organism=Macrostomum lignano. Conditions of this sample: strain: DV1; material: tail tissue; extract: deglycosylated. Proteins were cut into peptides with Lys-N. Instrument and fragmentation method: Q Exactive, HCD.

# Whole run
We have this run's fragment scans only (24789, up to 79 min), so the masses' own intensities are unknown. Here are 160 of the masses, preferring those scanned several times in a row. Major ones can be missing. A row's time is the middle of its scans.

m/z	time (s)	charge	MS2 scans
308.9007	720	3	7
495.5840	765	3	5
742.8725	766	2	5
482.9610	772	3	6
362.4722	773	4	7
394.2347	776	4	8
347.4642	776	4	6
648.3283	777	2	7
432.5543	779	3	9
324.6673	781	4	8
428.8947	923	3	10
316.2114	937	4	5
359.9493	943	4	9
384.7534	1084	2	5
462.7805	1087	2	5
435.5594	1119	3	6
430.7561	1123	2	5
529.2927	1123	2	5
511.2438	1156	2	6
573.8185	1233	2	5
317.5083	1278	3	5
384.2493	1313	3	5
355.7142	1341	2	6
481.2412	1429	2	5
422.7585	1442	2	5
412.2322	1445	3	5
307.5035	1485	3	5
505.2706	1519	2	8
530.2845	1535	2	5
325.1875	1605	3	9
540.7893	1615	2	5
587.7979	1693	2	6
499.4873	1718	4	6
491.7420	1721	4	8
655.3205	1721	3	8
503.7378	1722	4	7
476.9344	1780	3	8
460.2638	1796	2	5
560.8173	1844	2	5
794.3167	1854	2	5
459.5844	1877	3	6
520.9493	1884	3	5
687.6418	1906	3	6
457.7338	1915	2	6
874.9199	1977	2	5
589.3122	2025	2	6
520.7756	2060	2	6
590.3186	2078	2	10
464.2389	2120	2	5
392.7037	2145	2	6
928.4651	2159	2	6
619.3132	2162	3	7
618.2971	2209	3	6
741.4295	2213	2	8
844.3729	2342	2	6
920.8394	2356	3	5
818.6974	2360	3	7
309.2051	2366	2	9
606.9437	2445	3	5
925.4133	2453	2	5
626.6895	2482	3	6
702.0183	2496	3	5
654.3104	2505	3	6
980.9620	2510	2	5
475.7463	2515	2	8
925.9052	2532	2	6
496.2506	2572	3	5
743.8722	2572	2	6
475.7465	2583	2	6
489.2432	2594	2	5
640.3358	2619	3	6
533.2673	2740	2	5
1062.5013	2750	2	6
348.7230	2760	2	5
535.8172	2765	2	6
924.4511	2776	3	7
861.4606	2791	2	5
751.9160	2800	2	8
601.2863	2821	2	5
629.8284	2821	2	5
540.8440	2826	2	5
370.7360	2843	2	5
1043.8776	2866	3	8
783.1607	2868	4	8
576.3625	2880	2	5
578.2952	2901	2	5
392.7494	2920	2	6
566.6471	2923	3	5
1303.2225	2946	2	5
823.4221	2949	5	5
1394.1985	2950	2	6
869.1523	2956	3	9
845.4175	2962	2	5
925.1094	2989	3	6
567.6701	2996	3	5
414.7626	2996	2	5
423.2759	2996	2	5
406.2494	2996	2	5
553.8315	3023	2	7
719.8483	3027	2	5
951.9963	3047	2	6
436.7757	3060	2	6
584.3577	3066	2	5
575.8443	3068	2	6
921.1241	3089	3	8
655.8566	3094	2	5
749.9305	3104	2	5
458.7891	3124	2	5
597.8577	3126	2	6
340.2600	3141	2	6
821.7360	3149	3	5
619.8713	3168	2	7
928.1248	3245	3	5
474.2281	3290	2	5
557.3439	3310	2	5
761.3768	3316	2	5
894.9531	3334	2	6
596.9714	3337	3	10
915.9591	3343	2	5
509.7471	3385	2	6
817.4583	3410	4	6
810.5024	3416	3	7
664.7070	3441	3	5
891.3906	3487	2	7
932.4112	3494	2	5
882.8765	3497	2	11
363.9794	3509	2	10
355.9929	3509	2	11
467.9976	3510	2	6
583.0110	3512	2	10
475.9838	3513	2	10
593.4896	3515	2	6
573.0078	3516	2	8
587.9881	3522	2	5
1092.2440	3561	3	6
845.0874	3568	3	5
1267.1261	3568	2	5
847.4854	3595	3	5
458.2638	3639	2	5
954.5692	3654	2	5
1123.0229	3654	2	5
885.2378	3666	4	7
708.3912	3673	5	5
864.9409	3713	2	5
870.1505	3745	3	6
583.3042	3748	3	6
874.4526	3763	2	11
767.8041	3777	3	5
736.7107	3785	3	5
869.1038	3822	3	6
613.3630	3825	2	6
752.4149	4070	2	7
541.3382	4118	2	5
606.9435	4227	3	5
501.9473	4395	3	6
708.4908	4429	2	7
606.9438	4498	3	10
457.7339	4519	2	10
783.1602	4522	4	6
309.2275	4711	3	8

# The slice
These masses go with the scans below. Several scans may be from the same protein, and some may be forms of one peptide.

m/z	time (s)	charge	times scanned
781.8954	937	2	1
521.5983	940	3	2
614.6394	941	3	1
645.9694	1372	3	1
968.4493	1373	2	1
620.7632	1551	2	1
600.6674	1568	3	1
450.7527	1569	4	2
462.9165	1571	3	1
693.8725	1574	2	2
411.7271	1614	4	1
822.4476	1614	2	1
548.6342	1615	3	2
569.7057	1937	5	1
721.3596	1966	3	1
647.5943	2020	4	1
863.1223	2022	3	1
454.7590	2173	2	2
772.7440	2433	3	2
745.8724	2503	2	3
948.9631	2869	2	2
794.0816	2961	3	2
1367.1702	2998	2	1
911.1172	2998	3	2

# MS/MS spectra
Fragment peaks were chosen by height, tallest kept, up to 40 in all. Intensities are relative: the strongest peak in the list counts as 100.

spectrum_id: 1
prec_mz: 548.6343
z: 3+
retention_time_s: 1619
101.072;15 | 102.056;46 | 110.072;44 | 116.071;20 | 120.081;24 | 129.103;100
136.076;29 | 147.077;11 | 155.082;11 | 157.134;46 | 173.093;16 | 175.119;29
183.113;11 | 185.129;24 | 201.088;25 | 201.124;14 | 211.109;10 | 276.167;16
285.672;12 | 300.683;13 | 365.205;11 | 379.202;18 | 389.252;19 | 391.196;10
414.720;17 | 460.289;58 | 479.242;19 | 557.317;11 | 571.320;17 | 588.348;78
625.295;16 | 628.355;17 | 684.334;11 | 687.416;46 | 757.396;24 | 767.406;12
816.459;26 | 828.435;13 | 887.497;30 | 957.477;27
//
Best hit: KRASNAEAEVQALTR
Certainty: confident, 99%
Alternative assignments: none
From: Tropomyosin (BOX15_Mlig018936g2, A0A267H1L2)
Peak labels:
m/z 101.072: immonium Q
m/z 102.056: immonium E
m/z 157.134: AL-CO internal
m/z 173.093: AE-CO internal
m/z 175.119: y1
m/z 185.129: AL internal
m/z 201.088: AE internal
m/z 276.167: y2
m/z 285.672: y5-H2O^2+
m/z 379.202: b7^2+
m/z 389.252: y3
m/z 414.720: b8^2+
m/z 460.289: y4
m/z 479.242: b9^2+
m/z 557.317: b5
m/z 571.320: y5-NH3
m/z 588.348: y5
m/z 628.355: b6
m/z 687.416: y6
m/z 757.396: b7
m/z 816.459: y7
m/z 828.435: b8
m/z 887.497: y8
m/z 957.477: b9

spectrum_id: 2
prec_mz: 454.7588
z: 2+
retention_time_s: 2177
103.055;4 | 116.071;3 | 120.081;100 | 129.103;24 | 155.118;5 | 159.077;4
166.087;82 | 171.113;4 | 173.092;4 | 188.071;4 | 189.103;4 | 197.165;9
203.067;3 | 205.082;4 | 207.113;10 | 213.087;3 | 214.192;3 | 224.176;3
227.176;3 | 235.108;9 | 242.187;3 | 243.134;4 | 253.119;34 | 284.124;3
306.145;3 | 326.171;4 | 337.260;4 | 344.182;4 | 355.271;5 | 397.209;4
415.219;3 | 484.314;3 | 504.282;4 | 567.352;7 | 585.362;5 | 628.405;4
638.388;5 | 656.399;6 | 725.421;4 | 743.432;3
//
Best hit: KLLETASF
Certainty: confident, 99%
Alternative assignments: none
From: Tropomyosin (BOX15_Mlig018936g2, A0A267H1L2)
Peak labels:
m/z 120.081: immonium F
m/z 159.077: AS internal
m/z 166.087: y1
m/z 173.092: TA internal
m/z 214.192: a2
m/z 224.176: b2-H2O
m/z 227.176: LL internal
m/z 235.108: y2-H2O
m/z 242.187: b2
m/z 243.134: LE internal
m/z 253.119: y2
m/z 306.145: y3-H2O
m/z 326.171: LET-H2O internal
m/z 337.260: b3-H2O
m/z 344.182: LET internal
m/z 355.271: b3
m/z 415.219: LETA internal
m/z 484.314: b4
m/z 567.352: b5-H2O
m/z 585.362: b5
m/z 628.405: a6
m/z 638.388: b6-H2O
m/z 656.399: b6
m/z 725.421: b7-H2O
m/z 743.432: b7

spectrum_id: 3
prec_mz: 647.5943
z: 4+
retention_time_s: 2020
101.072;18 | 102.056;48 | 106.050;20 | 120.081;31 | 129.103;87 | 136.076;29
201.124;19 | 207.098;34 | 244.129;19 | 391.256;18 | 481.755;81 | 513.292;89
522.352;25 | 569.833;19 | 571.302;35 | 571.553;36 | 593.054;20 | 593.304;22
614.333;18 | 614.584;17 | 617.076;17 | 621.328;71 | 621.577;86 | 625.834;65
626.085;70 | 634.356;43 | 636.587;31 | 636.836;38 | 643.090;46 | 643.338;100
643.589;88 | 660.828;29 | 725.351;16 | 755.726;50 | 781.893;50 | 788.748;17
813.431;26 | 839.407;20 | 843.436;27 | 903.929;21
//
Best hit: RIRLLEEDLEQTESRRQEVTS
Certainty: fairly confident, 90%
Alternative assignments: none
From: Tropomyosin (BOX15_Mlig018936g2, A0A267H1L2)
Peak labels:
m/z 101.072: immonium Q
m/z 102.056: immonium E
m/z 106.050: y1
m/z 201.124: VT internal
m/z 207.098: y2
m/z 391.256: b6^2+
m/z 481.755: y8^2+
m/z 513.292: b8^2+
m/z 522.352: b4-NH3
m/z 569.833: b9^2+
m/z 634.356: b10^2+
m/z 643.090: precursor-H2O^4+
m/z 643.338: precursor-NH3^4+
m/z 643.589: precursor-NH3^4+ iso1
m/z 660.828: y11^2+
m/z 725.351: y12^2+
m/z 781.893: y13^2+
m/z 813.431: b13^2+
m/z 839.407: y14^2+
m/z 903.929: y15^2+

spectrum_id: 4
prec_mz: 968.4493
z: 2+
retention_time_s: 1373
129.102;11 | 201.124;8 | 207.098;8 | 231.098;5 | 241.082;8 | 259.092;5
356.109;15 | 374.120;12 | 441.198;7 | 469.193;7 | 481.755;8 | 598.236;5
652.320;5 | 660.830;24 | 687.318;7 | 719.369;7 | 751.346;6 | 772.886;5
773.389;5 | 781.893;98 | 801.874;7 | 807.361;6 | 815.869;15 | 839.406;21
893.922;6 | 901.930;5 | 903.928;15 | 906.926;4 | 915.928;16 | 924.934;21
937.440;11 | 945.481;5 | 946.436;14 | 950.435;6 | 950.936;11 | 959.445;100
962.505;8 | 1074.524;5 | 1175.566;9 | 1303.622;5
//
Against scan 3, the neutral mass is about 651.46 Da lighter. Shared peaks include scan 3's y2, y8^2+, y11^2+, y13^2+, y14^2+ and y15^2+.
Best hit: EEDLEQTESRRQEVTS
Certainty: confident, 99%
Alternative assignments: none
From: Tropomyosin (BOX15_Mlig018936g2, A0A267H1L2)
Peak labels:
m/z 201.124: VT internal
m/z 207.098: y2
m/z 231.098: a2
m/z 241.082: b2-H2O
m/z 259.092: b2
m/z 356.109: b3-H2O
m/z 374.120: b3
m/z 469.193: b4-H2O
m/z 481.755: y8^2+
m/z 598.236: b5-H2O
m/z 652.320: y11-NH3^2+
m/z 660.830: y11^2+
m/z 687.318: b11^2+
m/z 719.369: y6
m/z 751.346: b12^2+
m/z 772.886: y13-H2O^2+
m/z 773.389: y13-H2O^2+ iso1
m/z 781.893: y13^2+
m/z 807.361: b13-NH3^2+
m/z 815.869: b13^2+
m/z 839.406: y14^2+
m/z 903.928: y15^2+
m/z 906.926: b15-H2O^2+
m/z 915.928: b15^2+
m/z 945.481: y8-NH3
m/z 959.445: precursor-H2O^2+
m/z 962.505: y8
m/z 1074.524: y9-NH3
m/z 1175.566: y10-NH3
m/z 1303.622: y11-NH3

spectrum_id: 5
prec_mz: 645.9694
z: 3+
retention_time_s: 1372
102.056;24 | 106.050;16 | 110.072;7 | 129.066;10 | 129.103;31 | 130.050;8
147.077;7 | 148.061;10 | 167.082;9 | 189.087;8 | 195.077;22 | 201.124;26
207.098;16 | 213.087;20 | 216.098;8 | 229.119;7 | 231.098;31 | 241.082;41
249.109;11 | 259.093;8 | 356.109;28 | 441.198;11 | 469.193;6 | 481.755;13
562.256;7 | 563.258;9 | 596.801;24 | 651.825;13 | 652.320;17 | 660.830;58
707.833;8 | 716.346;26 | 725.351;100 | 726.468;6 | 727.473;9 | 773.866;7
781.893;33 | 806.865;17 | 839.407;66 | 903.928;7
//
The same neutral mass as scan 4, in a different charge state and at about the same time. Shared peaks include scan 4's b2, y2, y8^2+, y11^2+, y13^2+, y14^2+ and y15^2+.
Best hit: EEDLEQTESRRQEVTS
Certainty: confident, 99%
Alternative assignments: none
From: Tropomyosin (BOX15_Mlig018936g2, A0A267H1L2)
Peak labels:
m/z 102.056: a1
m/z 106.050: y1
m/z 189.087: y2-H2O
m/z 201.124: VT internal
m/z 207.098: y2
m/z 229.119: DL internal
m/z 231.098: a2
m/z 241.082: b2-H2O
m/z 259.093: b2
m/z 356.109: b3-H2O
m/z 469.193: b4-H2O
m/z 481.755: y8^2+
m/z 596.801: y10^2+
m/z 651.825: y11-H2O^2+
m/z 652.320: y11-NH3^2+
m/z 660.830: y11^2+
m/z 716.346: y12-H2O^2+
m/z 725.351: y12^2+
m/z 781.893: y13^2+
m/z 806.865: b13-H2O^2+
m/z 839.407: y14^2+
m/z 903.928: y15^2+

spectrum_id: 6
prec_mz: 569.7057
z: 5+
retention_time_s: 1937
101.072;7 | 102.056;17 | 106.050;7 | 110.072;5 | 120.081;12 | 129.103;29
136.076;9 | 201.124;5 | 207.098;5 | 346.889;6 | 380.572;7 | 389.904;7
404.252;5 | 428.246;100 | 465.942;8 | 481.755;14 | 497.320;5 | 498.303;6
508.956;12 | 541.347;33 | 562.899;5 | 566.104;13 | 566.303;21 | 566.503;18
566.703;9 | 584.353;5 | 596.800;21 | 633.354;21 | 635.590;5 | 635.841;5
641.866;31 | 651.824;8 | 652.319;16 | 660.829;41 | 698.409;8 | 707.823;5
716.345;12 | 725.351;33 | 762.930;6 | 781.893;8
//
Relative to scan 3, the neutral mass is about 257.14 Da heavier. The peaks in common include scan 3's y1, y2, y8^2+, y11^2+, y12^2+ and y13^2+. Shifted by that mass, divided by the ion's charge: that scan's b8^2+ to 641.866 (b10^2+ here), b9^2+ to 698.409 (b11^2+ here), b10^2+ to 762.930 (b12^2+ here).
Best hit: TRRIRLLEEDLEQTESRRQEVTS
Certainty: fairly confident, 90%
Alternative assignments: none
From: Tropomyosin (BOX15_Mlig018936g2, A0A267H1L2)
Peak labels:
m/z 101.072: immonium Q
m/z 102.056: immonium E
m/z 106.050: y1
m/z 201.124: VT internal
m/z 207.098: y2
m/z 346.889: b8^3+
m/z 389.904: b9^3+
m/z 428.246: b10^3+
m/z 465.942: b11^3+
m/z 481.755: y8^2+
m/z 508.956: b12^3+
m/z 566.104: precursor-H2O^5+
m/z 566.303: precursor-NH3^5+
m/z 566.503: precursor-NH3^5+ iso1
m/z 566.703: precursor-NH3^5+ iso2
m/z 584.353: b9^2+
m/z 596.800: y10^2+
m/z 633.354: b10-NH3^2+
m/z 641.866: b10^2+
m/z 651.824: y11-H2O^2+
m/z 652.319: y11-NH3^2+
m/z 660.829: y11^2+
m/z 698.409: b11^2+
m/z 716.345: y12-H2O^2+
m/z 725.351: y12^2+
m/z 762.930: b12^2+
m/z 781.893: y13^2+

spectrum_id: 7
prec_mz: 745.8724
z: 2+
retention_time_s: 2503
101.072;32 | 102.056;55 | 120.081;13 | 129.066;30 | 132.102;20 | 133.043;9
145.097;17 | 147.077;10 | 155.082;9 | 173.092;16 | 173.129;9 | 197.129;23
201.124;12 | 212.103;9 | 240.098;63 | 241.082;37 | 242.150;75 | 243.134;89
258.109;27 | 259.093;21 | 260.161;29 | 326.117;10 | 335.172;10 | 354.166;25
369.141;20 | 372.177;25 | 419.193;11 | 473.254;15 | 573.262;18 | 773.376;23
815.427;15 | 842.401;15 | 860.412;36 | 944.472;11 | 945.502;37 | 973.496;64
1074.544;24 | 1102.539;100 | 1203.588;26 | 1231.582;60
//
Best hit: ATDERLSSLEEQL
Certainty: confident, 99%
Alternative assignments: none
From: Tropomyosin (BOX15_Mlig018936g2, A0A267H1L2)
Peak labels:
m/z 101.072: immonium Q
m/z 102.056: immonium E
m/z 132.102: y1
m/z 145.097: a2
m/z 155.082: b2-H2O
m/z 173.092: b2
m/z 173.129: LS-CO internal
m/z 201.124: LS internal
m/z 240.098: EQ-H2O internal
m/z 241.082: EE-H2O internal
m/z 242.150: y2-H2O
m/z 243.134: y2-NH3
m/z 258.109: EQ internal
m/z 259.093: EE internal
m/z 260.161: y2
m/z 372.177: y3-NH3
m/z 573.262: b5
m/z 773.376: b7
m/z 842.401: b8-H2O
m/z 860.412: b8
m/z 945.502: a9
m/z 973.496: b9
m/z 1074.544: a10
m/z 1102.539: b10
m/z 1203.588: a11
m/z 1231.582: b11

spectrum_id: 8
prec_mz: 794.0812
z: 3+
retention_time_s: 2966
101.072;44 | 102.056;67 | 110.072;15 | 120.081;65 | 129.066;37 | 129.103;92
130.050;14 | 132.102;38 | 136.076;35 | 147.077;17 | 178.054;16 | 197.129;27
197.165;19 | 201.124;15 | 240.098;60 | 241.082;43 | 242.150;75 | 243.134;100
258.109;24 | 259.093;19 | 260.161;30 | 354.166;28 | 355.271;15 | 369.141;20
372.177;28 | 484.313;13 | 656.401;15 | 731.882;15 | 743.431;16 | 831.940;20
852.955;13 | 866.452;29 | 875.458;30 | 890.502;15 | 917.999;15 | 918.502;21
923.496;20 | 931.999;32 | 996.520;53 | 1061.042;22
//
Relative to scan 2, this peptide measures about 1471.72 Da heavier. The peaks in common include that scan's b3, b4, b6 and b7.
Best hit: KLLETASFATDERLSSLEEQL
Certainty: confident, 99%
Alternative assignments: none
From: Tropomyosin (BOX15_Mlig018936g2, A0A267H1L2)
Peak labels:
m/z 101.072: immonium Q
m/z 102.056: immonium E
m/z 120.081: immonium F
m/z 132.102: y1
m/z 201.124: LS internal
m/z 240.098: EQ-H2O internal
m/z 241.082: EE-H2O internal
m/z 242.150: y2-H2O
m/z 243.134: y2-NH3
m/z 258.109: EQ internal
m/z 259.093: EE internal
m/z 260.161: y2
m/z 355.271: b3
m/z 372.177: y3-NH3
m/z 484.313: b4
m/z 656.401: b6
m/z 731.882: b13^2+
m/z 743.431: b7
m/z 831.940: b15^2+
m/z 866.452: b16-H2O^2+
m/z 875.458: b16^2+
m/z 890.502: b8
m/z 931.999: b17^2+
m/z 996.520: b18^2+
m/z 1061.042: b19^2+

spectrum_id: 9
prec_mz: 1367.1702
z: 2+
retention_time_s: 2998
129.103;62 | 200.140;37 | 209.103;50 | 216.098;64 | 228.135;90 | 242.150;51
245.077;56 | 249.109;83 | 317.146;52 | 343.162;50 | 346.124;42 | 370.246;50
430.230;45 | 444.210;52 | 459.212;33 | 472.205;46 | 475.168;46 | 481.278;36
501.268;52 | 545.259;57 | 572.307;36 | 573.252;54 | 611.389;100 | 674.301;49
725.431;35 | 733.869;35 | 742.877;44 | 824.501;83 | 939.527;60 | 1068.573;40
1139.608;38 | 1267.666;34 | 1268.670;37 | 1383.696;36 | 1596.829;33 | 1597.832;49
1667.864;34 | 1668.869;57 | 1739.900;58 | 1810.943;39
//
Best hit: KQLQINVDEAQDTLAAATTNLDETE as its M+2 isotope
Certainty: leaning, 80%
Alternative assignments: KQLQINVDEAQDTLAAATTN(deam)LDETE as its M+1 isotope (doubtful, 10%)
Either deamidation, or the instrument picked a heavier isotope.
From: Tropomyosin (BOX15_Mlig018936g2, A0A267H1L2)
Peak labels (first sequence):
m/z 249.109: y2
m/z 317.146: TTN internal
m/z 343.162: NLD internal
m/z 346.124: DET internal
m/z 370.246: b3
m/z 430.230: TTNL internal
m/z 444.210: TNLD internal
m/z 459.212: LDET internal
m/z 472.205: NLDE internal
m/z 475.168: y4-H2O
m/z 481.278: b4-NH3
m/z 611.389: b5
m/z 725.431: b6
m/z 824.501: b7
m/z 939.527: b8
m/z 1068.573: b9
m/z 1139.608: b10
m/z 1267.666: b11
m/z 1268.670: b11 iso1
m/z 1596.829: b14
m/z 1597.832: b14 iso1
m/z 1667.864: b15
m/z 1668.869: b15 iso1

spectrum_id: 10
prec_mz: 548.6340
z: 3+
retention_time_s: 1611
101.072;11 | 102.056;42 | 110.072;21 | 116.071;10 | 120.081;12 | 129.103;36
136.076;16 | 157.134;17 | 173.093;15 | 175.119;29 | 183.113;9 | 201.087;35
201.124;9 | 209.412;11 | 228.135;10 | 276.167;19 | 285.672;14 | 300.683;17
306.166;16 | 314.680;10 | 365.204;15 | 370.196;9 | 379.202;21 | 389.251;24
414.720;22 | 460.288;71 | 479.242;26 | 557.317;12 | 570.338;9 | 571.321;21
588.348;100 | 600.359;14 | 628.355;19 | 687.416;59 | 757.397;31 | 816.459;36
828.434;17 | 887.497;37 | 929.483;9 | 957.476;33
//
Same precursor as scan 1 and at about the same time. The peaks in common include scan 1's y1, y2, y3, y4, y5, y6, y7 and y8.
Best hit: KRASNAEAEVQALTR
Certainty: confident, 99%
Alternative assignments: none
From: Tropomyosin (BOX15_Mlig018936g2, A0A267H1L2)
Peak labels:
m/z 101.072: immonium Q
m/z 102.056: immonium E
m/z 173.093: AE-CO internal
m/z 175.119: y1
m/z 201.087: AE internal
m/z 228.135: VQ internal
m/z 276.167: y2
m/z 285.672: y5-H2O^2+
m/z 306.166: b6-NH3^2+
m/z 314.680: b6^2+
m/z 370.196: b7-H2O^2+
m/z 379.202: b7^2+
m/z 389.251: y3
m/z 414.720: b8^2+
m/z 460.288: y4
m/z 479.242: b9^2+
m/z 557.317: b5
m/z 570.338: y5-H2O
m/z 571.321: y5-NH3
m/z 588.348: y5
m/z 600.359: a6
m/z 628.355: b6
m/z 687.416: y6
m/z 757.397: b7
m/z 816.459: y7
m/z 828.434: b8
m/z 887.497: y8
m/z 929.483: a9
m/z 957.476: b9

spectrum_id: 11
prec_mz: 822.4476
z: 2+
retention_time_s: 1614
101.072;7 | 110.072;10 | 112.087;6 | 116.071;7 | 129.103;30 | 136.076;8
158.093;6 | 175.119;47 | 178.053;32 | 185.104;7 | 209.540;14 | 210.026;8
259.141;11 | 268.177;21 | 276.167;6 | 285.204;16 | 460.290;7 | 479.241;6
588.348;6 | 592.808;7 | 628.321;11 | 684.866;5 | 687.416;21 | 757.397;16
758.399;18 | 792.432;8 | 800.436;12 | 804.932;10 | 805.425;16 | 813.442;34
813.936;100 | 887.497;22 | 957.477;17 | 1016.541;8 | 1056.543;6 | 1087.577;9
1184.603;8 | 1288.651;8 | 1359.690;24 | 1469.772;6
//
The same neutral mass as scan 1, at another charge and at about the same time. The peaks in common include that scan's b9, b9^2+, y1, y2, y4, y5, y6 and y8.
Best hit: KRASNAEAEVQALTR
Certainty: confident, 99%
Alternative assignments: none
From: Tropomyosin (BOX15_Mlig018936g2, A0A267H1L2)
Peak labels:
m/z 101.072: immonium Q
m/z 112.087: immonium R-NH3
m/z 158.093: y1-NH3
m/z 175.119: y1
m/z 259.141: y2-NH3
m/z 268.177: b2-NH3
m/z 276.167: y2
m/z 285.204: b2
m/z 460.290: y4
m/z 479.241: b9^2+
m/z 588.348: y5
m/z 592.808: b11^2+
m/z 628.321: b12^2+
m/z 684.866: b13^2+
m/z 687.416: y6
m/z 757.397: b7
m/z 758.399: y14^2+
m/z 813.442: precursor-H2O^2+
m/z 813.936: precursor-NH3^2+
m/z 887.497: y8
m/z 957.477: b9
m/z 1016.541: y9
m/z 1056.543: b10
m/z 1087.577: y10
m/z 1184.603: b11
m/z 1288.651: y12
m/z 1359.690: y13
m/z 1469.772: b14

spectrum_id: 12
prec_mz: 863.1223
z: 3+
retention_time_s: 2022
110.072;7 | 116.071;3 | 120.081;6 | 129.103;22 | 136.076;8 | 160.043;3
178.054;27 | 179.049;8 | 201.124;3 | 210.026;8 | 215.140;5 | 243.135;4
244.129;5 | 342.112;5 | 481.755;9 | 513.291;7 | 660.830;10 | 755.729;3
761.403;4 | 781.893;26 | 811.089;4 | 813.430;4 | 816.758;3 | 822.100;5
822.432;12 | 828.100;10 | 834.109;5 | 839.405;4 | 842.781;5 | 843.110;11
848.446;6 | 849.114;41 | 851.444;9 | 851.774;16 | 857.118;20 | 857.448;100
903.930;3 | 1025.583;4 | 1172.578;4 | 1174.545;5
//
Same neutral mass as scan 3, in a different charge state and at about the same time. Recurring here: that scan's b8^2+, b13^2+, y8^2+, y11^2+, y13^2+, y14^2+ and y15^2+.
Best hit: RIRLLEEDLEQTESRRQEVTS
Certainty: fairly confident, 90%
Alternative assignments: none
From: Tropomyosin (BOX15_Mlig018936g2, A0A267H1L2)
Peak labels:
m/z 201.124: VT internal
m/z 215.140: LE-CO internal
m/z 243.135: LE internal
m/z 481.755: y8^2+
m/z 513.291: b8^2+
m/z 660.830: y11^2+
m/z 781.893: y13^2+
m/z 811.089: y20^3+
m/z 813.430: b13^2+
m/z 839.405: y14^2+
m/z 857.118: precursor-H2O^3+
m/z 857.448: precursor-NH3^3+
m/z 903.930: y15^2+
m/z 1025.583: b8

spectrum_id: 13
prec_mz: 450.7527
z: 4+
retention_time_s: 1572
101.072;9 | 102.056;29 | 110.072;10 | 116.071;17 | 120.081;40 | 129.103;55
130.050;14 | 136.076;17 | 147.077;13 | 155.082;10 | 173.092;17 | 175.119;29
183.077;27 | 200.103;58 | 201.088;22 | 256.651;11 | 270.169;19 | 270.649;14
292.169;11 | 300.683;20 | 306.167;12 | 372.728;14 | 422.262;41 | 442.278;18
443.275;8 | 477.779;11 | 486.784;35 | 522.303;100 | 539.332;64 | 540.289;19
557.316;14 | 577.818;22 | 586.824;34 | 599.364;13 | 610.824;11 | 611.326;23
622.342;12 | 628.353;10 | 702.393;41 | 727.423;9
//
Against scan 1, the neutral mass is about 156.10 Da heavier. Shared peaks include that scan's b5, b6 and y1.
Best hit: KRASNAEAEVQALTRR
Certainty: confident, 99%
Alternative assignments: none
From: Tropomyosin (BOX15_Mlig018936g2, A0A267H1L2)
Peak labels:
m/z 101.072: immonium Q
m/z 102.056: immonium E
m/z 173.092: AE-CO internal
m/z 175.119: y1
m/z 183.077: AE-H2O internal
m/z 200.103: QA internal
m/z 201.088: AE internal
m/z 270.649: b5-NH3^2+
m/z 306.167: b6-NH3^2+
m/z 372.728: y6^2+
m/z 422.262: y7^2+
m/z 442.278: ALTR internal
m/z 443.275: b4
m/z 477.779: y8-H2O^2+
m/z 486.784: y8^2+
m/z 522.303: y9^2+
m/z 540.289: b5-NH3
m/z 557.316: b5
m/z 577.818: y10-H2O^2+
m/z 586.824: y10^2+
m/z 599.364: y5-NH3
m/z 611.326: b6-NH3
m/z 622.342: y11^2+
m/z 628.353: b6
m/z 727.423: y6-NH3

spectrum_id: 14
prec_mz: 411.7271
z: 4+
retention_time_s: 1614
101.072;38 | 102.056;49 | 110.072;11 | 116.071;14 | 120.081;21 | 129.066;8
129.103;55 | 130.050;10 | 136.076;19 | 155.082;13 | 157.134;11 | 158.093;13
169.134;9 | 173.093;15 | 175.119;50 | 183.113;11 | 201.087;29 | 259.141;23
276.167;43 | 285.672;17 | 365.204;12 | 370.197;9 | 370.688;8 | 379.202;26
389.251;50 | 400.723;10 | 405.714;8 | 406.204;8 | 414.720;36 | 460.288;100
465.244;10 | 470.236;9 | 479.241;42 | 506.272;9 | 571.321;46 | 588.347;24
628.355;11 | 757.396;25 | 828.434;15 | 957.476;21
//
The same neutral mass as scan 10, at another charge and at about the same time. The peaks in common include that scan's b8^2+, b9, b9^2+, y1, y2, y3, y4 and y5.
Best hit: KRASNAEAEVQALTR
Certainty: confident, 99%
Alternative assignments: none
From: Tropomyosin (BOX15_Mlig018936g2, A0A267H1L2)
Peak labels:
m/z 101.072: immonium Q
m/z 102.056: immonium E
m/z 158.093: y1-NH3
m/z 173.093: AE-CO internal
m/z 175.119: y1
m/z 201.087: AE internal
m/z 259.141: y2-NH3
m/z 276.167: y2
m/z 285.672: y5-H2O^2+
m/z 370.197: b7-H2O^2+
m/z 370.688: b7-NH3^2+
m/z 379.202: b7^2+
m/z 389.251: y3
m/z 405.714: b8-H2O^2+
m/z 406.204: b8-NH3^2+
m/z 414.720: b8^2+
m/z 460.288: y4
m/z 470.236: b9-H2O^2+
m/z 479.241: b9^2+
m/z 571.321: y5-NH3
m/z 588.347: y5
m/z 628.355: b6
m/z 757.396: b7
m/z 828.434: b8
m/z 957.476: b9

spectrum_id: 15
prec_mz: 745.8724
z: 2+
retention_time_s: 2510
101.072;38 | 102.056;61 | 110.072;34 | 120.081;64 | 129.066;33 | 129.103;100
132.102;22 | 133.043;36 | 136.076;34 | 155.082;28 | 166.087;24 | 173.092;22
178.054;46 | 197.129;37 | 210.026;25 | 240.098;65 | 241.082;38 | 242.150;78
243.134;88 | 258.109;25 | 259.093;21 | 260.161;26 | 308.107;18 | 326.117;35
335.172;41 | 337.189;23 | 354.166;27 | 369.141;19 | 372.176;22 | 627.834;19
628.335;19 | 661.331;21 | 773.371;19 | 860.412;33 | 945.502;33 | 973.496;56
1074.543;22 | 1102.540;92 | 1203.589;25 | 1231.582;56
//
Same precursor as scan 7 and at about the same time. Recurring here: that scan's b2, b8, b9, b10, b11, y1 and y2.
Best hit: ATDERLSSLEEQL
Certainty: confident, 99%
Alternative assignments: none
From: Tropomyosin (BOX15_Mlig018936g2, A0A267H1L2)
Peak labels:
m/z 101.072: immonium Q
m/z 102.056: immonium E
m/z 132.102: y1
m/z 155.082: b2-H2O
m/z 173.092: b2
m/z 242.150: y2-H2O
m/z 243.134: y2-NH3
m/z 260.161: y2
m/z 372.176: y3-NH3
m/z 860.412: b8
m/z 945.502: a9
m/z 973.496: b9
m/z 1074.543: a10
m/z 1102.540: b10
m/z 1203.589: a11
m/z 1231.582: b11

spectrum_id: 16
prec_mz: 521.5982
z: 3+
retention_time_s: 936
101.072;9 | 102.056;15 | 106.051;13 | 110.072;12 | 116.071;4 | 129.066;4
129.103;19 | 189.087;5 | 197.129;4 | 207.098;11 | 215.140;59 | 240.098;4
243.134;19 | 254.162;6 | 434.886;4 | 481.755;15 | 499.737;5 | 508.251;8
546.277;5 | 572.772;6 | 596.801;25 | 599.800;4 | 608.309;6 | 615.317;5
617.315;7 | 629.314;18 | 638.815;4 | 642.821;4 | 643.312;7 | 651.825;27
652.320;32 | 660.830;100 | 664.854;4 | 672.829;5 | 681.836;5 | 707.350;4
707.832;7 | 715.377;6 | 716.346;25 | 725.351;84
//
Against scan 4, this peptide measures about 373.11 Da lighter. Recurring here: scan 4's y2, y8^2+ and y11^2+. Shifted by that mass, divided by the ion's charge: that scan's b13^2+ to 629.314 (b10^2+ here).
Best hit: LEQTESRRQEVTS
Certainty: confident, 99%
Alternative assignments: none
From: Tropomyosin (BOX15_Mlig018936g2, A0A267H1L2)
Peak labels:
m/z 101.072: immonium Q
m/z 102.056: immonium E
m/z 106.051: y1
m/z 189.087: y2-H2O
m/z 207.098: y2
m/z 215.140: a2
m/z 243.134: b2
m/z 481.755: y8^2+
m/z 546.277: y9^2+
m/z 596.801: y10^2+
m/z 629.314: b10^2+
m/z 651.825: y11-H2O^2+
m/z 652.320: y11-NH3^2+
m/z 660.830: y11^2+
m/z 716.346: y12-H2O^2+
m/z 725.351: y12^2+

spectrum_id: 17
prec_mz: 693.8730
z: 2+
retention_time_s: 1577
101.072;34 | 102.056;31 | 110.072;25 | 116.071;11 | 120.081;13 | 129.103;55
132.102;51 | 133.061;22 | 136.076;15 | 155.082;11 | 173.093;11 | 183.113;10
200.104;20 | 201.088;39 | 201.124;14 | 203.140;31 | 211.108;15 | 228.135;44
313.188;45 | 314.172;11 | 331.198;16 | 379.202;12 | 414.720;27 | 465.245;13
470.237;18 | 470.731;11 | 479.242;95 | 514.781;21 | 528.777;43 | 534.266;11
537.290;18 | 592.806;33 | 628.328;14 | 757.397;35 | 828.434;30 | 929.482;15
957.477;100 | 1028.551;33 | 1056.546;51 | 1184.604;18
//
Compared with scan 14, the neutral mass is about 257.15 Da lighter. The peaks in common include scan 14's b7, b7^2+, b8, b8^2+, b9 and b9^2+. Shifted by that mass: scan 14's y3 to 132.102 (y1 here), y4 to 203.140 (y2 here), y5 to 331.198 (y3 here).
Best hit: KRASNAEAEVQAL
Certainty: confident, 99%
Alternative assignments: none
From: Tropomyosin (BOX15_Mlig018936g2, A0A267H1L2)
Peak labels:
m/z 101.072: immonium Q
m/z 102.056: immonium E
m/z 132.102: y1
m/z 173.093: AE-CO internal
m/z 200.104: QA internal
m/z 201.088: AE internal
m/z 203.140: y2
m/z 228.135: VQ internal
m/z 313.188: y3-H2O
m/z 314.172: y3-NH3
m/z 331.198: y3
m/z 379.202: b7^2+
m/z 414.720: b8^2+
m/z 470.237: b9-H2O^2+
m/z 470.731: b9-NH3^2+
m/z 479.242: b9^2+
m/z 528.777: b10^2+
m/z 592.806: b11^2+
m/z 628.328: b12^2+
m/z 757.397: b7
m/z 828.434: b8
m/z 929.482: a9
m/z 957.477: b9
m/z 1028.551: a10
m/z 1056.546: b10
m/z 1184.604: b11

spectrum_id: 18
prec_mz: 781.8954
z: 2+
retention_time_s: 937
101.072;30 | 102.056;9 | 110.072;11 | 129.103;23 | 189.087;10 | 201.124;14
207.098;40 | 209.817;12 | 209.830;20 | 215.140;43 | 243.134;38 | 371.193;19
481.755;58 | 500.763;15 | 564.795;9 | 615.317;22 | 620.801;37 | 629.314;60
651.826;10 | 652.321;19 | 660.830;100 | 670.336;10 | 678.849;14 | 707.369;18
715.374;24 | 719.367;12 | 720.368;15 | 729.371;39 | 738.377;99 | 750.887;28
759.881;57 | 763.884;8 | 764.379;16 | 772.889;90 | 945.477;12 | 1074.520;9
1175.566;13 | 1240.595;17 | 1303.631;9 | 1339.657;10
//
The same neutral mass as scan 16, at another charge and at about the same time. The peaks in common include scan 16's b2, b10^2+, y2, y8^2+ and y11^2+.
Best hit: LEQTESRRQEVTS
Certainty: confident, 99%
Alternative assignments: none
From: Tropomyosin (BOX15_Mlig018936g2, A0A267H1L2)
Peak labels:
m/z 101.072: immonium Q
m/z 102.056: immonium E
m/z 189.087: y2-H2O
m/z 201.124: VT internal
m/z 207.098: y2
m/z 215.140: a2
m/z 243.134: b2
m/z 371.193: b3
m/z 481.755: y8^2+
m/z 500.763: b8^2+
m/z 564.795: b9^2+
m/z 620.801: b10-NH3^2+
m/z 629.314: b10^2+
m/z 651.826: y11-H2O^2+
m/z 652.321: y11-NH3^2+
m/z 660.830: y11^2+
m/z 670.336: b11-NH3^2+
m/z 678.849: b11^2+
m/z 719.367: y6
m/z 720.368: b12-H2O^2+
m/z 729.371: b12^2+
m/z 772.889: precursor-H2O^2+
m/z 945.477: y8-NH3
m/z 1074.520: y9-NH3
m/z 1175.566: y10-NH3
m/z 1240.595: b10-NH3
m/z 1303.631: y11-NH3
m/z 1339.657: b11-NH3

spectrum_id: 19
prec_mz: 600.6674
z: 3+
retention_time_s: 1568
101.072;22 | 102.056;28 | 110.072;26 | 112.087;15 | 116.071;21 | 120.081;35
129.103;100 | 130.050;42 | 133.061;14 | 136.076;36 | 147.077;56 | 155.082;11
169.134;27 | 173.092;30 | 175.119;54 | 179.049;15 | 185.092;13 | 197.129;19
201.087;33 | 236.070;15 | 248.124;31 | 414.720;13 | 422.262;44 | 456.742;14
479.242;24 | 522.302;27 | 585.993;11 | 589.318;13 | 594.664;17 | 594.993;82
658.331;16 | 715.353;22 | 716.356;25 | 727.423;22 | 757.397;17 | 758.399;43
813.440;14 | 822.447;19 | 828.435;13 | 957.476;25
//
Same neutral mass as scan 13, at another charge and at about the same time. The peaks in common include scan 13's y1, y7^2+ and y9^2+.
Best hit: KRASNAEAEVQALTRR
Certainty: fairly confident, 90%
Alternative assignments: none
From: Tropomyosin (BOX15_Mlig018936g2, A0A267H1L2)
Peak labels:
m/z 101.072: immonium Q
m/z 102.056: immonium E
m/z 112.087: immonium R-NH3
m/z 175.119: y1
m/z 414.720: b8^2+
m/z 422.262: y7^2+
m/z 479.242: b9^2+
m/z 522.302: y9^2+
m/z 594.664: precursor-H2O^3+
m/z 594.993: precursor-NH3^3+
m/z 727.423: y6-NH3
m/z 757.397: b7
m/z 758.399: y14^2+
m/z 813.440: b15^2+
m/z 828.435: b8
m/z 957.476: b9

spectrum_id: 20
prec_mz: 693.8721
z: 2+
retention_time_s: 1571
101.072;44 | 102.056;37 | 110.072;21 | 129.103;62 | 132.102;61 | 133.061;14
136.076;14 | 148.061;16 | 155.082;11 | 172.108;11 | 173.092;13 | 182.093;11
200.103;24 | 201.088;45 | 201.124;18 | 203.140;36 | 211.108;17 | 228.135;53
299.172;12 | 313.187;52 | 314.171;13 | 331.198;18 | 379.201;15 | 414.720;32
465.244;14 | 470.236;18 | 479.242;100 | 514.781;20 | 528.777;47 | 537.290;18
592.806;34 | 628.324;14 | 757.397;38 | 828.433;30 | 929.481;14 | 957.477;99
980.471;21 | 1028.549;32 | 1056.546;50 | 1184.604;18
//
The same precursor as scan 17 and at about the same time. Shared peaks include that scan's b10, b10^2+, b11, b11^2+, b12^2+, y1, y2 and y3.
Best hit: KRASNAEAEVQAL
Certainty: confident, 99%
Alternative assignments: none
From: Tropomyosin (BOX15_Mlig018936g2, A0A267H1L2)
Peak labels:
m/z 101.072: immonium Q
m/z 102.056: immonium E
m/z 132.102: y1
m/z 172.108: QA-CO internal
m/z 173.092: AE-CO internal
m/z 200.103: QA internal
m/z 201.088: AE internal
m/z 203.140: y2
m/z 228.135: VQ internal
m/z 299.172: VQA internal
m/z 313.187: y3-H2O
m/z 314.171: y3-NH3
m/z 331.198: y3
m/z 379.201: b7^2+
m/z 414.720: b8^2+
m/z 470.236: b9-H2O^2+
m/z 479.242: b9^2+
m/z 528.777: b10^2+
m/z 592.806: b11^2+
m/z 628.324: b12^2+
m/z 757.397: b7
m/z 828.433: b8
m/z 929.481: a9
m/z 957.477: b9
m/z 1028.549: a10
m/z 1056.546: b10
m/z 1184.604: b11

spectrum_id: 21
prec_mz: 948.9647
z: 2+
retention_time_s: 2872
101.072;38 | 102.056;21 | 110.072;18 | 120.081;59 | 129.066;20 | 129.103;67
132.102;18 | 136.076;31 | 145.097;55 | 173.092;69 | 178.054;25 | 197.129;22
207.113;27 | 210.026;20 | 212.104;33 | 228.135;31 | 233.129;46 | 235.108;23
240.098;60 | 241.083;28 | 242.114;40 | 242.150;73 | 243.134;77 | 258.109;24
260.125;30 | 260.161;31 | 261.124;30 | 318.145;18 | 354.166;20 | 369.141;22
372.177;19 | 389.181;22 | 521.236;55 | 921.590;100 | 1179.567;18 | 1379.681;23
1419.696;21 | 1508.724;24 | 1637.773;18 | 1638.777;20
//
Relative to scan 7, this peptide measures about 406.18 Da heavier. The peaks in common include scan 7's y1 and y2. Moved by the same mass: that scan's b7 to 1179.567 (b11 here), b9 to 1379.681 (b13 here), b10 to 1508.724 (b14 here), b11 to 1637.773 (b15 here).
Best hit: TASFATDERLSSLEEQL
Certainty: confident, 99%
Alternative assignments: none
From: Tropomyosin (BOX15_Mlig018936g2, A0A267H1L2)
Peak labels:
m/z 101.072: immonium Q
m/z 102.056: immonium E
m/z 120.081: immonium F
m/z 132.102: y1
m/z 145.097: a2
m/z 173.092: b2
m/z 242.114: b3-H2O
m/z 242.150: y2-H2O
m/z 243.134: y2-NH3
m/z 260.125: b3
m/z 260.161: y2
m/z 372.177: y3-NH3
m/z 389.181: b4-H2O
m/z 1179.567: b11
m/z 1379.681: b13
m/z 1419.696: y12
m/z 1508.724: b14
m/z 1637.773: b15
m/z 1638.777: b15 iso1

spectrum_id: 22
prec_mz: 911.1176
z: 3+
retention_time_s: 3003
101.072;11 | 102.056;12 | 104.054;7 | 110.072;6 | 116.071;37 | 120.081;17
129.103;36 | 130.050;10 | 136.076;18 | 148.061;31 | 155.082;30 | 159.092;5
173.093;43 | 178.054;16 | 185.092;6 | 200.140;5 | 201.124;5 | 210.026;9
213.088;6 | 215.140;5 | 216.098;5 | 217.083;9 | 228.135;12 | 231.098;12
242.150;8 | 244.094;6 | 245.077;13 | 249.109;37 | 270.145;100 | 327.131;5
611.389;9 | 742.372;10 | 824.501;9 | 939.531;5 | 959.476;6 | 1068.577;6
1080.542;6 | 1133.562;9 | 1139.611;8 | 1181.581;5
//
Best hit: KQLQINVDEAQDTLAAATTNLDETE
Certainty: fairly confident, 90%
Alternative assignments: none
From: Tropomyosin (BOX15_Mlig018936g2, A0A267H1L2)
Peak labels:
m/z 101.072: immonium Q
m/z 102.056: immonium E
m/z 130.050: y1-H2O
m/z 148.061: y1
m/z 231.098: y2-H2O
m/z 249.109: y2
m/z 611.389: b5
m/z 742.372: b13^2+
m/z 824.501: b7
m/z 939.531: b8
m/z 1068.577: b9
m/z 1139.611: b10

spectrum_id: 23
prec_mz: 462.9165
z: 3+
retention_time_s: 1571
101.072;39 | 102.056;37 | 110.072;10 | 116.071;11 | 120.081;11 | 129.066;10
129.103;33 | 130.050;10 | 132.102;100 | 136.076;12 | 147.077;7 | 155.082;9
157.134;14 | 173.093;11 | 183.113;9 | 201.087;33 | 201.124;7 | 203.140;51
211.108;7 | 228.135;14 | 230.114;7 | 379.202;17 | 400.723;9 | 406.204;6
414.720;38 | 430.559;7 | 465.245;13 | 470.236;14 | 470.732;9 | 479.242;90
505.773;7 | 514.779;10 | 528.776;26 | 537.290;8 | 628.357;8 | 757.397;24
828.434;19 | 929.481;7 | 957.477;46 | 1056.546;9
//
The same neutral mass as scan 20, in a different charge state and at about the same time. Shared peaks include that scan's b8, b8^2+, b9, b9^2+, b10, b10^2+, y1 and y2.
Best hit: KRASNAEAEVQAL
Certainty: confident, 99%
Alternative assignments: none
From: Tropomyosin (BOX15_Mlig018936g2, A0A267H1L2)
Peak labels:
m/z 101.072: immonium Q
m/z 102.056: immonium E
m/z 132.102: y1
m/z 173.093: AE-CO internal
m/z 201.087: AE internal
m/z 203.140: y2
m/z 228.135: VQ internal
m/z 379.202: b7^2+
m/z 406.204: b8-NH3^2+
m/z 414.720: b8^2+
m/z 470.236: b9-H2O^2+
m/z 470.732: b9-NH3^2+
m/z 479.242: b9^2+
m/z 528.776: b10^2+
m/z 628.357: b6
m/z 757.397: b7
m/z 828.434: b8
m/z 929.481: a9
m/z 957.477: b9
m/z 1056.546: b10

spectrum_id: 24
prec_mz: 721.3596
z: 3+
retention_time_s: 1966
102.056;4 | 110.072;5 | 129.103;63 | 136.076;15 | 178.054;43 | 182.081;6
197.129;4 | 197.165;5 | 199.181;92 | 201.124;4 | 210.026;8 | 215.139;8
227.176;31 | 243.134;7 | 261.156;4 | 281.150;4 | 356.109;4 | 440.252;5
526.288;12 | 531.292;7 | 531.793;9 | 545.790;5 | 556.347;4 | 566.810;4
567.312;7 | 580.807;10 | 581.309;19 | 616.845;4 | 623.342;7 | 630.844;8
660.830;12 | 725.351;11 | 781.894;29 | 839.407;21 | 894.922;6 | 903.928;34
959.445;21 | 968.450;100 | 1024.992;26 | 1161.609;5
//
Compared with scan 5, this peptide measures about 226.17 Da heavier. Recurring here: scan 5's y11^2+, y12^2+, y13^2+, y14^2+ and y15^2+.
Best hit: LLEEDLEQTESRRQEVTS
Certainty: fairly confident, 90%
Alternative assignments: none
From: Tropomyosin (BOX15_Mlig018936g2, A0A267H1L2)
Peak labels:
m/z 102.056: immonium E
m/z 199.181: a2
m/z 201.124: VT internal
m/z 215.139: LE-CO internal
m/z 227.176: b2
m/z 243.134: LE internal
m/z 660.830: y11^2+
m/z 725.351: y12^2+
m/z 781.894: y13^2+
m/z 839.407: y14^2+
m/z 894.922: y15-H2O^2+
m/z 903.928: y15^2+
m/z 959.445: y16-H2O^2+
m/z 968.450: y16^2+
m/z 1024.992: y17^2+

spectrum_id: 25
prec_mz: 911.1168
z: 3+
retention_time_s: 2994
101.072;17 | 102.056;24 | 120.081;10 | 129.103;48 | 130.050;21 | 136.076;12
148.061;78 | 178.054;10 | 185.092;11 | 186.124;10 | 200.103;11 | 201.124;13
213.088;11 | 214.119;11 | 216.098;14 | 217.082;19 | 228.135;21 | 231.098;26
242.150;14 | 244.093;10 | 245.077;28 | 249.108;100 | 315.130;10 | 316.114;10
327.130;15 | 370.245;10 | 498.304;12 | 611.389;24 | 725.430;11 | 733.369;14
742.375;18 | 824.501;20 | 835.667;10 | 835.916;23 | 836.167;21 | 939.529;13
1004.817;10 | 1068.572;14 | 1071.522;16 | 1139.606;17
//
Same precursor as scan 22 and at about the same time. Shared peaks include scan 22's b5, b7, b8, b9, b10, b13^2+, y1 and y2.
Best hit: KQLQINVDEAQDTLAAATTNLDETE
Certainty: fairly confident, 90%
Alternative assignments: none
From: Tropomyosin (BOX15_Mlig018936g2, A0A267H1L2)
Peak labels:
m/z 101.072: immonium Q
m/z 102.056: immonium E
m/z 130.050: y1-H2O
m/z 148.061: y1
m/z 186.124: NV-CO internal
m/z 200.103: AQ internal
m/z 214.119: NV internal
m/z 216.098: TN internal
m/z 217.082: DT internal
m/z 228.135: IN internal
m/z 231.098: y2-H2O
m/z 242.150: QL internal
m/z 244.093: QD internal
m/z 245.077: DE internal
m/z 249.108: y2
m/z 315.130: AQD internal
m/z 316.114: DEA internal
m/z 370.245: b3
m/z 498.304: b4
m/z 611.389: b5
m/z 725.430: b6
m/z 733.369: b13-H2O^2+
m/z 742.375: b13^2+
m/z 824.501: b7
m/z 939.529: b8
m/z 1068.572: b9
m/z 1139.606: b10

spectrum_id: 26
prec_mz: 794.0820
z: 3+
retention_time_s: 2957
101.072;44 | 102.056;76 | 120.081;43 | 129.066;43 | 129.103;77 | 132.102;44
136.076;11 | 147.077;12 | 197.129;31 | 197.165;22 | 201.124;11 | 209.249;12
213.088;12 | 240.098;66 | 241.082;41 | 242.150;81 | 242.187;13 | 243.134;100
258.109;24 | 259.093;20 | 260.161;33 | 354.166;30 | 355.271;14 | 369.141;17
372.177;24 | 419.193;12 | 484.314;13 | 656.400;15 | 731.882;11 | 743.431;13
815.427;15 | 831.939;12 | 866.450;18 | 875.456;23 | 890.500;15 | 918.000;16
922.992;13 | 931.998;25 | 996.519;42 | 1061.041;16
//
Same precursor as scan 8 and at about the same time. Recurring here: that scan's b13^2+, b15^2+, b16^2+, b17^2+, b18^2+, b19^2+, y1 and y2.
Best hit: KLLETASFATDERLSSLEEQL
Certainty: confident, 99%
Alternative assignments: none
From: Tropomyosin (BOX15_Mlig018936g2, A0A267H1L2)
Peak labels:
m/z 101.072: immonium Q
m/z 102.056: immonium E
m/z 120.081: immonium F
m/z 132.102: y1
m/z 201.124: LS internal
m/z 240.098: EQ-H2O internal
m/z 241.082: EE-H2O internal
m/z 242.150: y2-H2O
m/z 242.187: b2
m/z 243.134: y2-NH3
m/z 258.109: EQ internal
m/z 259.093: EE internal
m/z 260.161: y2
m/z 355.271: b3
m/z 372.177: y3-NH3
m/z 484.314: b4
m/z 656.400: b6
m/z 731.882: b13^2+
m/z 743.431: b7
m/z 831.939: b15^2+
m/z 866.450: b16-H2O^2+
m/z 875.456: b16^2+
m/z 890.500: b8
m/z 922.992: b17-H2O^2+
m/z 931.998: b17^2+
m/z 996.519: b18^2+
m/z 1061.041: b19^2+

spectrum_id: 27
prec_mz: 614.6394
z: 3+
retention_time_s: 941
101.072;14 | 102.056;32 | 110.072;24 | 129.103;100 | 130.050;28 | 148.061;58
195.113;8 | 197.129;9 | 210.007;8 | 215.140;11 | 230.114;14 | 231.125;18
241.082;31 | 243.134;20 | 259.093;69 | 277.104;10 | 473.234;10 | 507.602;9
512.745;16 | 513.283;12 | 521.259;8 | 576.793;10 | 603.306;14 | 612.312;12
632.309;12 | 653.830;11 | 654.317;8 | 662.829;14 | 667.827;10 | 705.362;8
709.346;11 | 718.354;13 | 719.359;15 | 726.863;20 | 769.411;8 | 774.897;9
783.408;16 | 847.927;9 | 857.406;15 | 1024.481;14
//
Best hit: KHERESAGEKATQLEE
Certainty: confident, 99%
Alternative assignments: none
From: Tropomyosin (BOX15_Mlig018936g2, A0A267H1L2)
Peak labels:
m/z 101.072: immonium Q
m/z 102.056: immonium E
m/z 110.072: immonium H
m/z 130.050: y1-H2O
m/z 148.061: y1
m/z 215.140: LE-CO internal
m/z 230.114: TQ internal
m/z 243.134: LE internal
m/z 259.093: y2-H2O
m/z 277.104: y2
m/z 512.745: b9^2+
m/z 576.793: b10^2+
m/z 603.306: b11-H2O^2+
m/z 612.312: b11^2+
m/z 653.830: b12-H2O^2+
m/z 654.317: b12-NH3^2+
m/z 662.829: b12^2+
m/z 718.354: b13-NH3^2+
m/z 726.863: b13^2+
m/z 774.897: b14-NH3^2+
m/z 783.408: b14^2+
m/z 847.927: b15^2+
m/z 857.406: y15^2+
m/z 1024.481: b9

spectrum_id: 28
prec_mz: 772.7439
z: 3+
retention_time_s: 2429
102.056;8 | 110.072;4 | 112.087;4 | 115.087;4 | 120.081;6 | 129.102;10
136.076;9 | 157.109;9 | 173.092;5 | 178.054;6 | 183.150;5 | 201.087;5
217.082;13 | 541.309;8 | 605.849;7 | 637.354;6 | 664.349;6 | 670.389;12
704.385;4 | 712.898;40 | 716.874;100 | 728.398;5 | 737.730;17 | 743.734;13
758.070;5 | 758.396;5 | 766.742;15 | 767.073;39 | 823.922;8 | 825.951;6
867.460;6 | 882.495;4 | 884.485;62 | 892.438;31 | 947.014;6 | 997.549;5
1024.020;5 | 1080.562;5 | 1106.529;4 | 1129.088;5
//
Best hit: RLAISEVDLGRVDSRLETAES
Certainty: fairly confident, 90%
Alternative assignments: none
From: Tropomyosin (BOX15_Mlig018936g2, A0A267H1L2)
Peak labels:
m/z 102.056: immonium E
m/z 112.087: immonium R-NH3
m/z 173.092: TA internal
m/z 201.087: AE internal
m/z 217.082: y2-H2O
m/z 605.849: b11^2+
m/z 670.389: b6
m/z 704.385: b13-NH3^2+
m/z 712.898: b13^2+
m/z 716.874: y13^2+
m/z 766.742: precursor-H2O^3+
m/z 767.073: precursor-NH3^3+
m/z 823.922: y15^2+
m/z 825.951: b15-NH3^2+
m/z 867.460: b8-NH3
m/z 882.495: b16-NH3^2+
m/z 884.485: b8
m/z 892.438: y8
m/z 947.014: b17-NH3^2+
m/z 1024.020: y19^2+
m/z 1080.562: y20^2+
m/z 1106.529: y10

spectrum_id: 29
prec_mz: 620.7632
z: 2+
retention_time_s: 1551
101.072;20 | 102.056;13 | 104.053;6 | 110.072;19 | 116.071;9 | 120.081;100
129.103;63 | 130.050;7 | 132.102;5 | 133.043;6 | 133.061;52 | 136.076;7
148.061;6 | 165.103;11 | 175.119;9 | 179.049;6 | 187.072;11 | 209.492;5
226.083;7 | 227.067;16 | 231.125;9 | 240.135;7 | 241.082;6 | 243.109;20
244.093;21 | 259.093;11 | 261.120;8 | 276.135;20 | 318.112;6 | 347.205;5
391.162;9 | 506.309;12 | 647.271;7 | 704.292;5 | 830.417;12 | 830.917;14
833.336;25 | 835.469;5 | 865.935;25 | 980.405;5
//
Best hit: KEEEMGEFQN
Certainty: confident, 99%
Alternative assignments: none
From: Tropomyosin (BOX15_Mlig018936g2, A0A267H1L2)
Peak labels:
m/z 101.072: immonium Q
m/z 102.056: immonium E
m/z 104.053: immonium M
m/z 120.081: immonium F
m/z 133.061: y1
m/z 187.072: GE internal
m/z 240.135: b2-H2O
m/z 241.082: EE-H2O internal
m/z 243.109: y2-H2O
m/z 244.093: y2-NH3
m/z 259.093: EE internal
m/z 261.120: y2
m/z 276.135: FQ internal
m/z 318.112: EMG internal
m/z 391.162: y3-NH3
m/z 647.271: b5
m/z 704.292: b6
m/z 833.336: b7
m/z 980.405: b8

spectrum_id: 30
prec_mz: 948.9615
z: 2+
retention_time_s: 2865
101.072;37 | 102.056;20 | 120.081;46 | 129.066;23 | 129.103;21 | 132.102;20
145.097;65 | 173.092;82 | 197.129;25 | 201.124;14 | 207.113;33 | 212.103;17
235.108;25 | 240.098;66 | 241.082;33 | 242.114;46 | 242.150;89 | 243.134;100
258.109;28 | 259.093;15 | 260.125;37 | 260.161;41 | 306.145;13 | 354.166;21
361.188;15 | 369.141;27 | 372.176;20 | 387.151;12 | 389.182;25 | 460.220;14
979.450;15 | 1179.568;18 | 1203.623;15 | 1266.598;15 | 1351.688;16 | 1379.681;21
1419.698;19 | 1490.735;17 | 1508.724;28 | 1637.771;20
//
The same precursor as scan 21 and at about the same time. The peaks in common include scan 21's b3, b11, b13, b14, b15, y1, y2 and y12.
Best hit: TASFATDERLSSLEEQL
Certainty: confident, 99%
Alternative assignments: none
From: Tropomyosin (BOX15_Mlig018936g2, A0A267H1L2)
Peak labels:
m/z 101.072: immonium Q
m/z 102.056: immonium E
m/z 120.081: immonium F
m/z 132.102: y1
m/z 145.097: a2
m/z 173.092: b2
m/z 201.124: LS internal
m/z 207.113: SF-CO internal
m/z 235.108: SF internal
m/z 240.098: EQ-H2O internal
m/z 241.082: EE-H2O internal
m/z 242.114: b3-H2O
m/z 242.150: y2-H2O
m/z 243.134: y2-NH3
m/z 258.109: EQ internal
m/z 259.093: EE internal
m/z 260.125: b3
m/z 260.161: y2
m/z 306.145: ASF internal
m/z 369.141: EEQ-H2O internal
m/z 372.176: y3-NH3
m/z 387.151: EEQ internal
m/z 389.182: b4-H2O
m/z 460.220: b5-H2O
m/z 979.450: b9
m/z 1179.568: b11
m/z 1203.623: y10
m/z 1266.598: b12
m/z 1351.688: a13
m/z 1379.681: b13
m/z 1419.698: y12
m/z 1490.735: y13
m/z 1508.724: b14
m/z 1637.771: b15

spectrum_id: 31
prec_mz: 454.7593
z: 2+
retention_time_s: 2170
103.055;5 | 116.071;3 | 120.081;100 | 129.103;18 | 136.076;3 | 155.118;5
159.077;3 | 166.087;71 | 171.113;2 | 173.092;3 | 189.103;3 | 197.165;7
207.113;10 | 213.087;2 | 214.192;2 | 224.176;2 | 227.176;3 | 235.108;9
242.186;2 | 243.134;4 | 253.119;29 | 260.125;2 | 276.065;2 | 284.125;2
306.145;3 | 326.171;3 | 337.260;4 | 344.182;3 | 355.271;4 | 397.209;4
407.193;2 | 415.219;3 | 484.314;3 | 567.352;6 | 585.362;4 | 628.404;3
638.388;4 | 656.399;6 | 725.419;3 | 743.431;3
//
Same precursor as scan 2 and at about the same time. Recurring here: that scan's b2, b3, b4, b5, b6, b7, y1 and y2.
Best hit: KLLETASF
Certainty: confident, 99%
Alternative assignments: none
From: Tropomyosin (BOX15_Mlig018936g2, A0A267H1L2)
Peak labels:
m/z 120.081: immonium F
m/z 159.077: AS internal
m/z 166.087: y1
m/z 173.092: TA internal
m/z 214.192: a2
m/z 224.176: b2-H2O
m/z 227.176: LL internal
m/z 235.108: y2-H2O
m/z 242.186: b2
m/z 243.134: LE internal
m/z 253.119: y2
m/z 260.125: TAS internal
m/z 306.145: y3-H2O
m/z 326.171: LET-H2O internal
m/z 337.260: b3-H2O
m/z 344.182: LET internal
m/z 355.271: b3
m/z 407.193: y4-H2O
m/z 415.219: LETA internal
m/z 484.314: b4
m/z 567.352: b5-H2O
m/z 585.362: b5
m/z 628.404: a6
m/z 638.388: b6-H2O
m/z 656.399: b6
m/z 725.419: b7-H2O
m/z 743.431: b7

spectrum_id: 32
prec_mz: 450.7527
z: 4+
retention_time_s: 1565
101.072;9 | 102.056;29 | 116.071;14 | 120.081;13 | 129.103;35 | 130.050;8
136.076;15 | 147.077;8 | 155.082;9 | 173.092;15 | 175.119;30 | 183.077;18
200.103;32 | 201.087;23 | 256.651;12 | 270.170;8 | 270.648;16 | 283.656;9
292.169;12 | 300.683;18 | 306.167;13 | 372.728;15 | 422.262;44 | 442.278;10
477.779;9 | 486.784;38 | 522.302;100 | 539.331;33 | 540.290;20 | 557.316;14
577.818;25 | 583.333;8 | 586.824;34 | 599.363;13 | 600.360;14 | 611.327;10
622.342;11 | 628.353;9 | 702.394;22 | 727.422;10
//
The same precursor as scan 13 and at about the same time. Recurring here: that scan's b6, y1, y6^2+, y7^2+, y8^2+, y9^2+, y10^2+ and y11^2+.
Best hit: KRASNAEAEVQALTRR
Certainty: fairly confident, 90%
Alternative assignments: none
From: Tropomyosin (BOX15_Mlig018936g2, A0A267H1L2)
Peak labels:
m/z 101.072: immonium Q
m/z 102.056: immonium E
m/z 173.092: AE-CO internal
m/z 175.119: y1
m/z 183.077: AE-H2O internal
m/z 200.103: QA internal
m/z 201.087: AE internal
m/z 270.648: b5-NH3^2+
m/z 306.167: b6-NH3^2+
m/z 372.728: y6^2+
m/z 422.262: y7^2+
m/z 442.278: ALTR internal
m/z 477.779: y8-H2O^2+
m/z 486.784: y8^2+
m/z 522.302: y9^2+
m/z 540.290: b5-NH3
m/z 557.316: b5
m/z 577.818: y10-H2O^2+
m/z 586.824: y10^2+
m/z 599.363: y5-NH3
m/z 600.360: a6
m/z 611.327: b6-NH3
m/z 622.342: y11^2+
m/z 628.353: b6
m/z 727.422: y6-NH3

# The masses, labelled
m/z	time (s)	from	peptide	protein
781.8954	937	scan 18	LEQTESRRQEVTS	Tropomyosin (A0A267H1L2)
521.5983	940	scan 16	LEQTESRRQEVTS	Tropomyosin (A0A267H1L2)
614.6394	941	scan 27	KHERESAGEKATQLEE	Tropomyosin (A0A267H1L2)
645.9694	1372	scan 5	EEDLEQTESRRQEVTS	Tropomyosin (A0A267H1L2)
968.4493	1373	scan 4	EEDLEQTESRRQEVTS	Tropomyosin (A0A267H1L2)
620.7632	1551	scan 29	KEEEMGEFQN	Tropomyosin (A0A267H1L2)
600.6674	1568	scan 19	KRASNAEAEVQALTRR	Tropomyosin (A0A267H1L2)
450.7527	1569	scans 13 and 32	KRASNAEAEVQALTRR	Tropomyosin (A0A267H1L2)
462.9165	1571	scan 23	KRASNAEAEVQAL	Tropomyosin (A0A267H1L2)
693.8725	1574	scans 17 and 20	KRASNAEAEVQAL	Tropomyosin (A0A267H1L2)
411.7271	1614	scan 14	KRASNAEAEVQALTR	Tropomyosin (A0A267H1L2)
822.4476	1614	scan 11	KRASNAEAEVQALTR	Tropomyosin (A0A267H1L2)
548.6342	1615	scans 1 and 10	KRASNAEAEVQALTR	Tropomyosin (A0A267H1L2)
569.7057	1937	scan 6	TRRIRLLEEDLEQTESRRQEVTS	Tropomyosin (A0A267H1L2)
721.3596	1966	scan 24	LLEEDLEQTESRRQEVTS	Tropomyosin (A0A267H1L2)
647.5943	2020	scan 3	RIRLLEEDLEQTESRRQEVTS	Tropomyosin (A0A267H1L2)
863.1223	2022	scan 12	RIRLLEEDLEQTESRRQEVTS	Tropomyosin (A0A267H1L2)
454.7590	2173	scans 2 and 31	KLLETASF	Tropomyosin (A0A267H1L2)
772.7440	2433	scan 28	RLAISEVDLGRVDSRLETAES	Tropomyosin (A0A267H1L2)
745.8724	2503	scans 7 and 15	ATDERLSSLEEQL	Tropomyosin (A0A267H1L2)
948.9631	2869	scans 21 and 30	TASFATDERLSSLEEQL	Tropomyosin (A0A267H1L2)
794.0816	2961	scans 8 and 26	KLLETASFATDERLSSLEEQL	Tropomyosin (A0A267H1L2)
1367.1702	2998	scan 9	KQLQINVDEAQDTLAAATTNLDETE as its M+2 isotope (uncertain)	Tropomyosin (A0A267H1L2)
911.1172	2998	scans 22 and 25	KQLQINVDEAQDTLAAATTNLDETE	Tropomyosin (A0A267H1L2)

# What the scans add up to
- Scans 1, 2, 3, 4, 5, 6, 7, 8, 9, 10, 11, 12, 13, 14, 15, 16, 17, 18, 19, 20, 21, 22, 23, 24, 25, 26, 27, 28, 29, 30, 31 and 32: 16 peptides of Tropomyosin (BOX15_Mlig018936g2, A0A267H1L2). These scans cover residues 68-83, 95-104, 107-167, 184-204 and 224-244 of its 340 residues.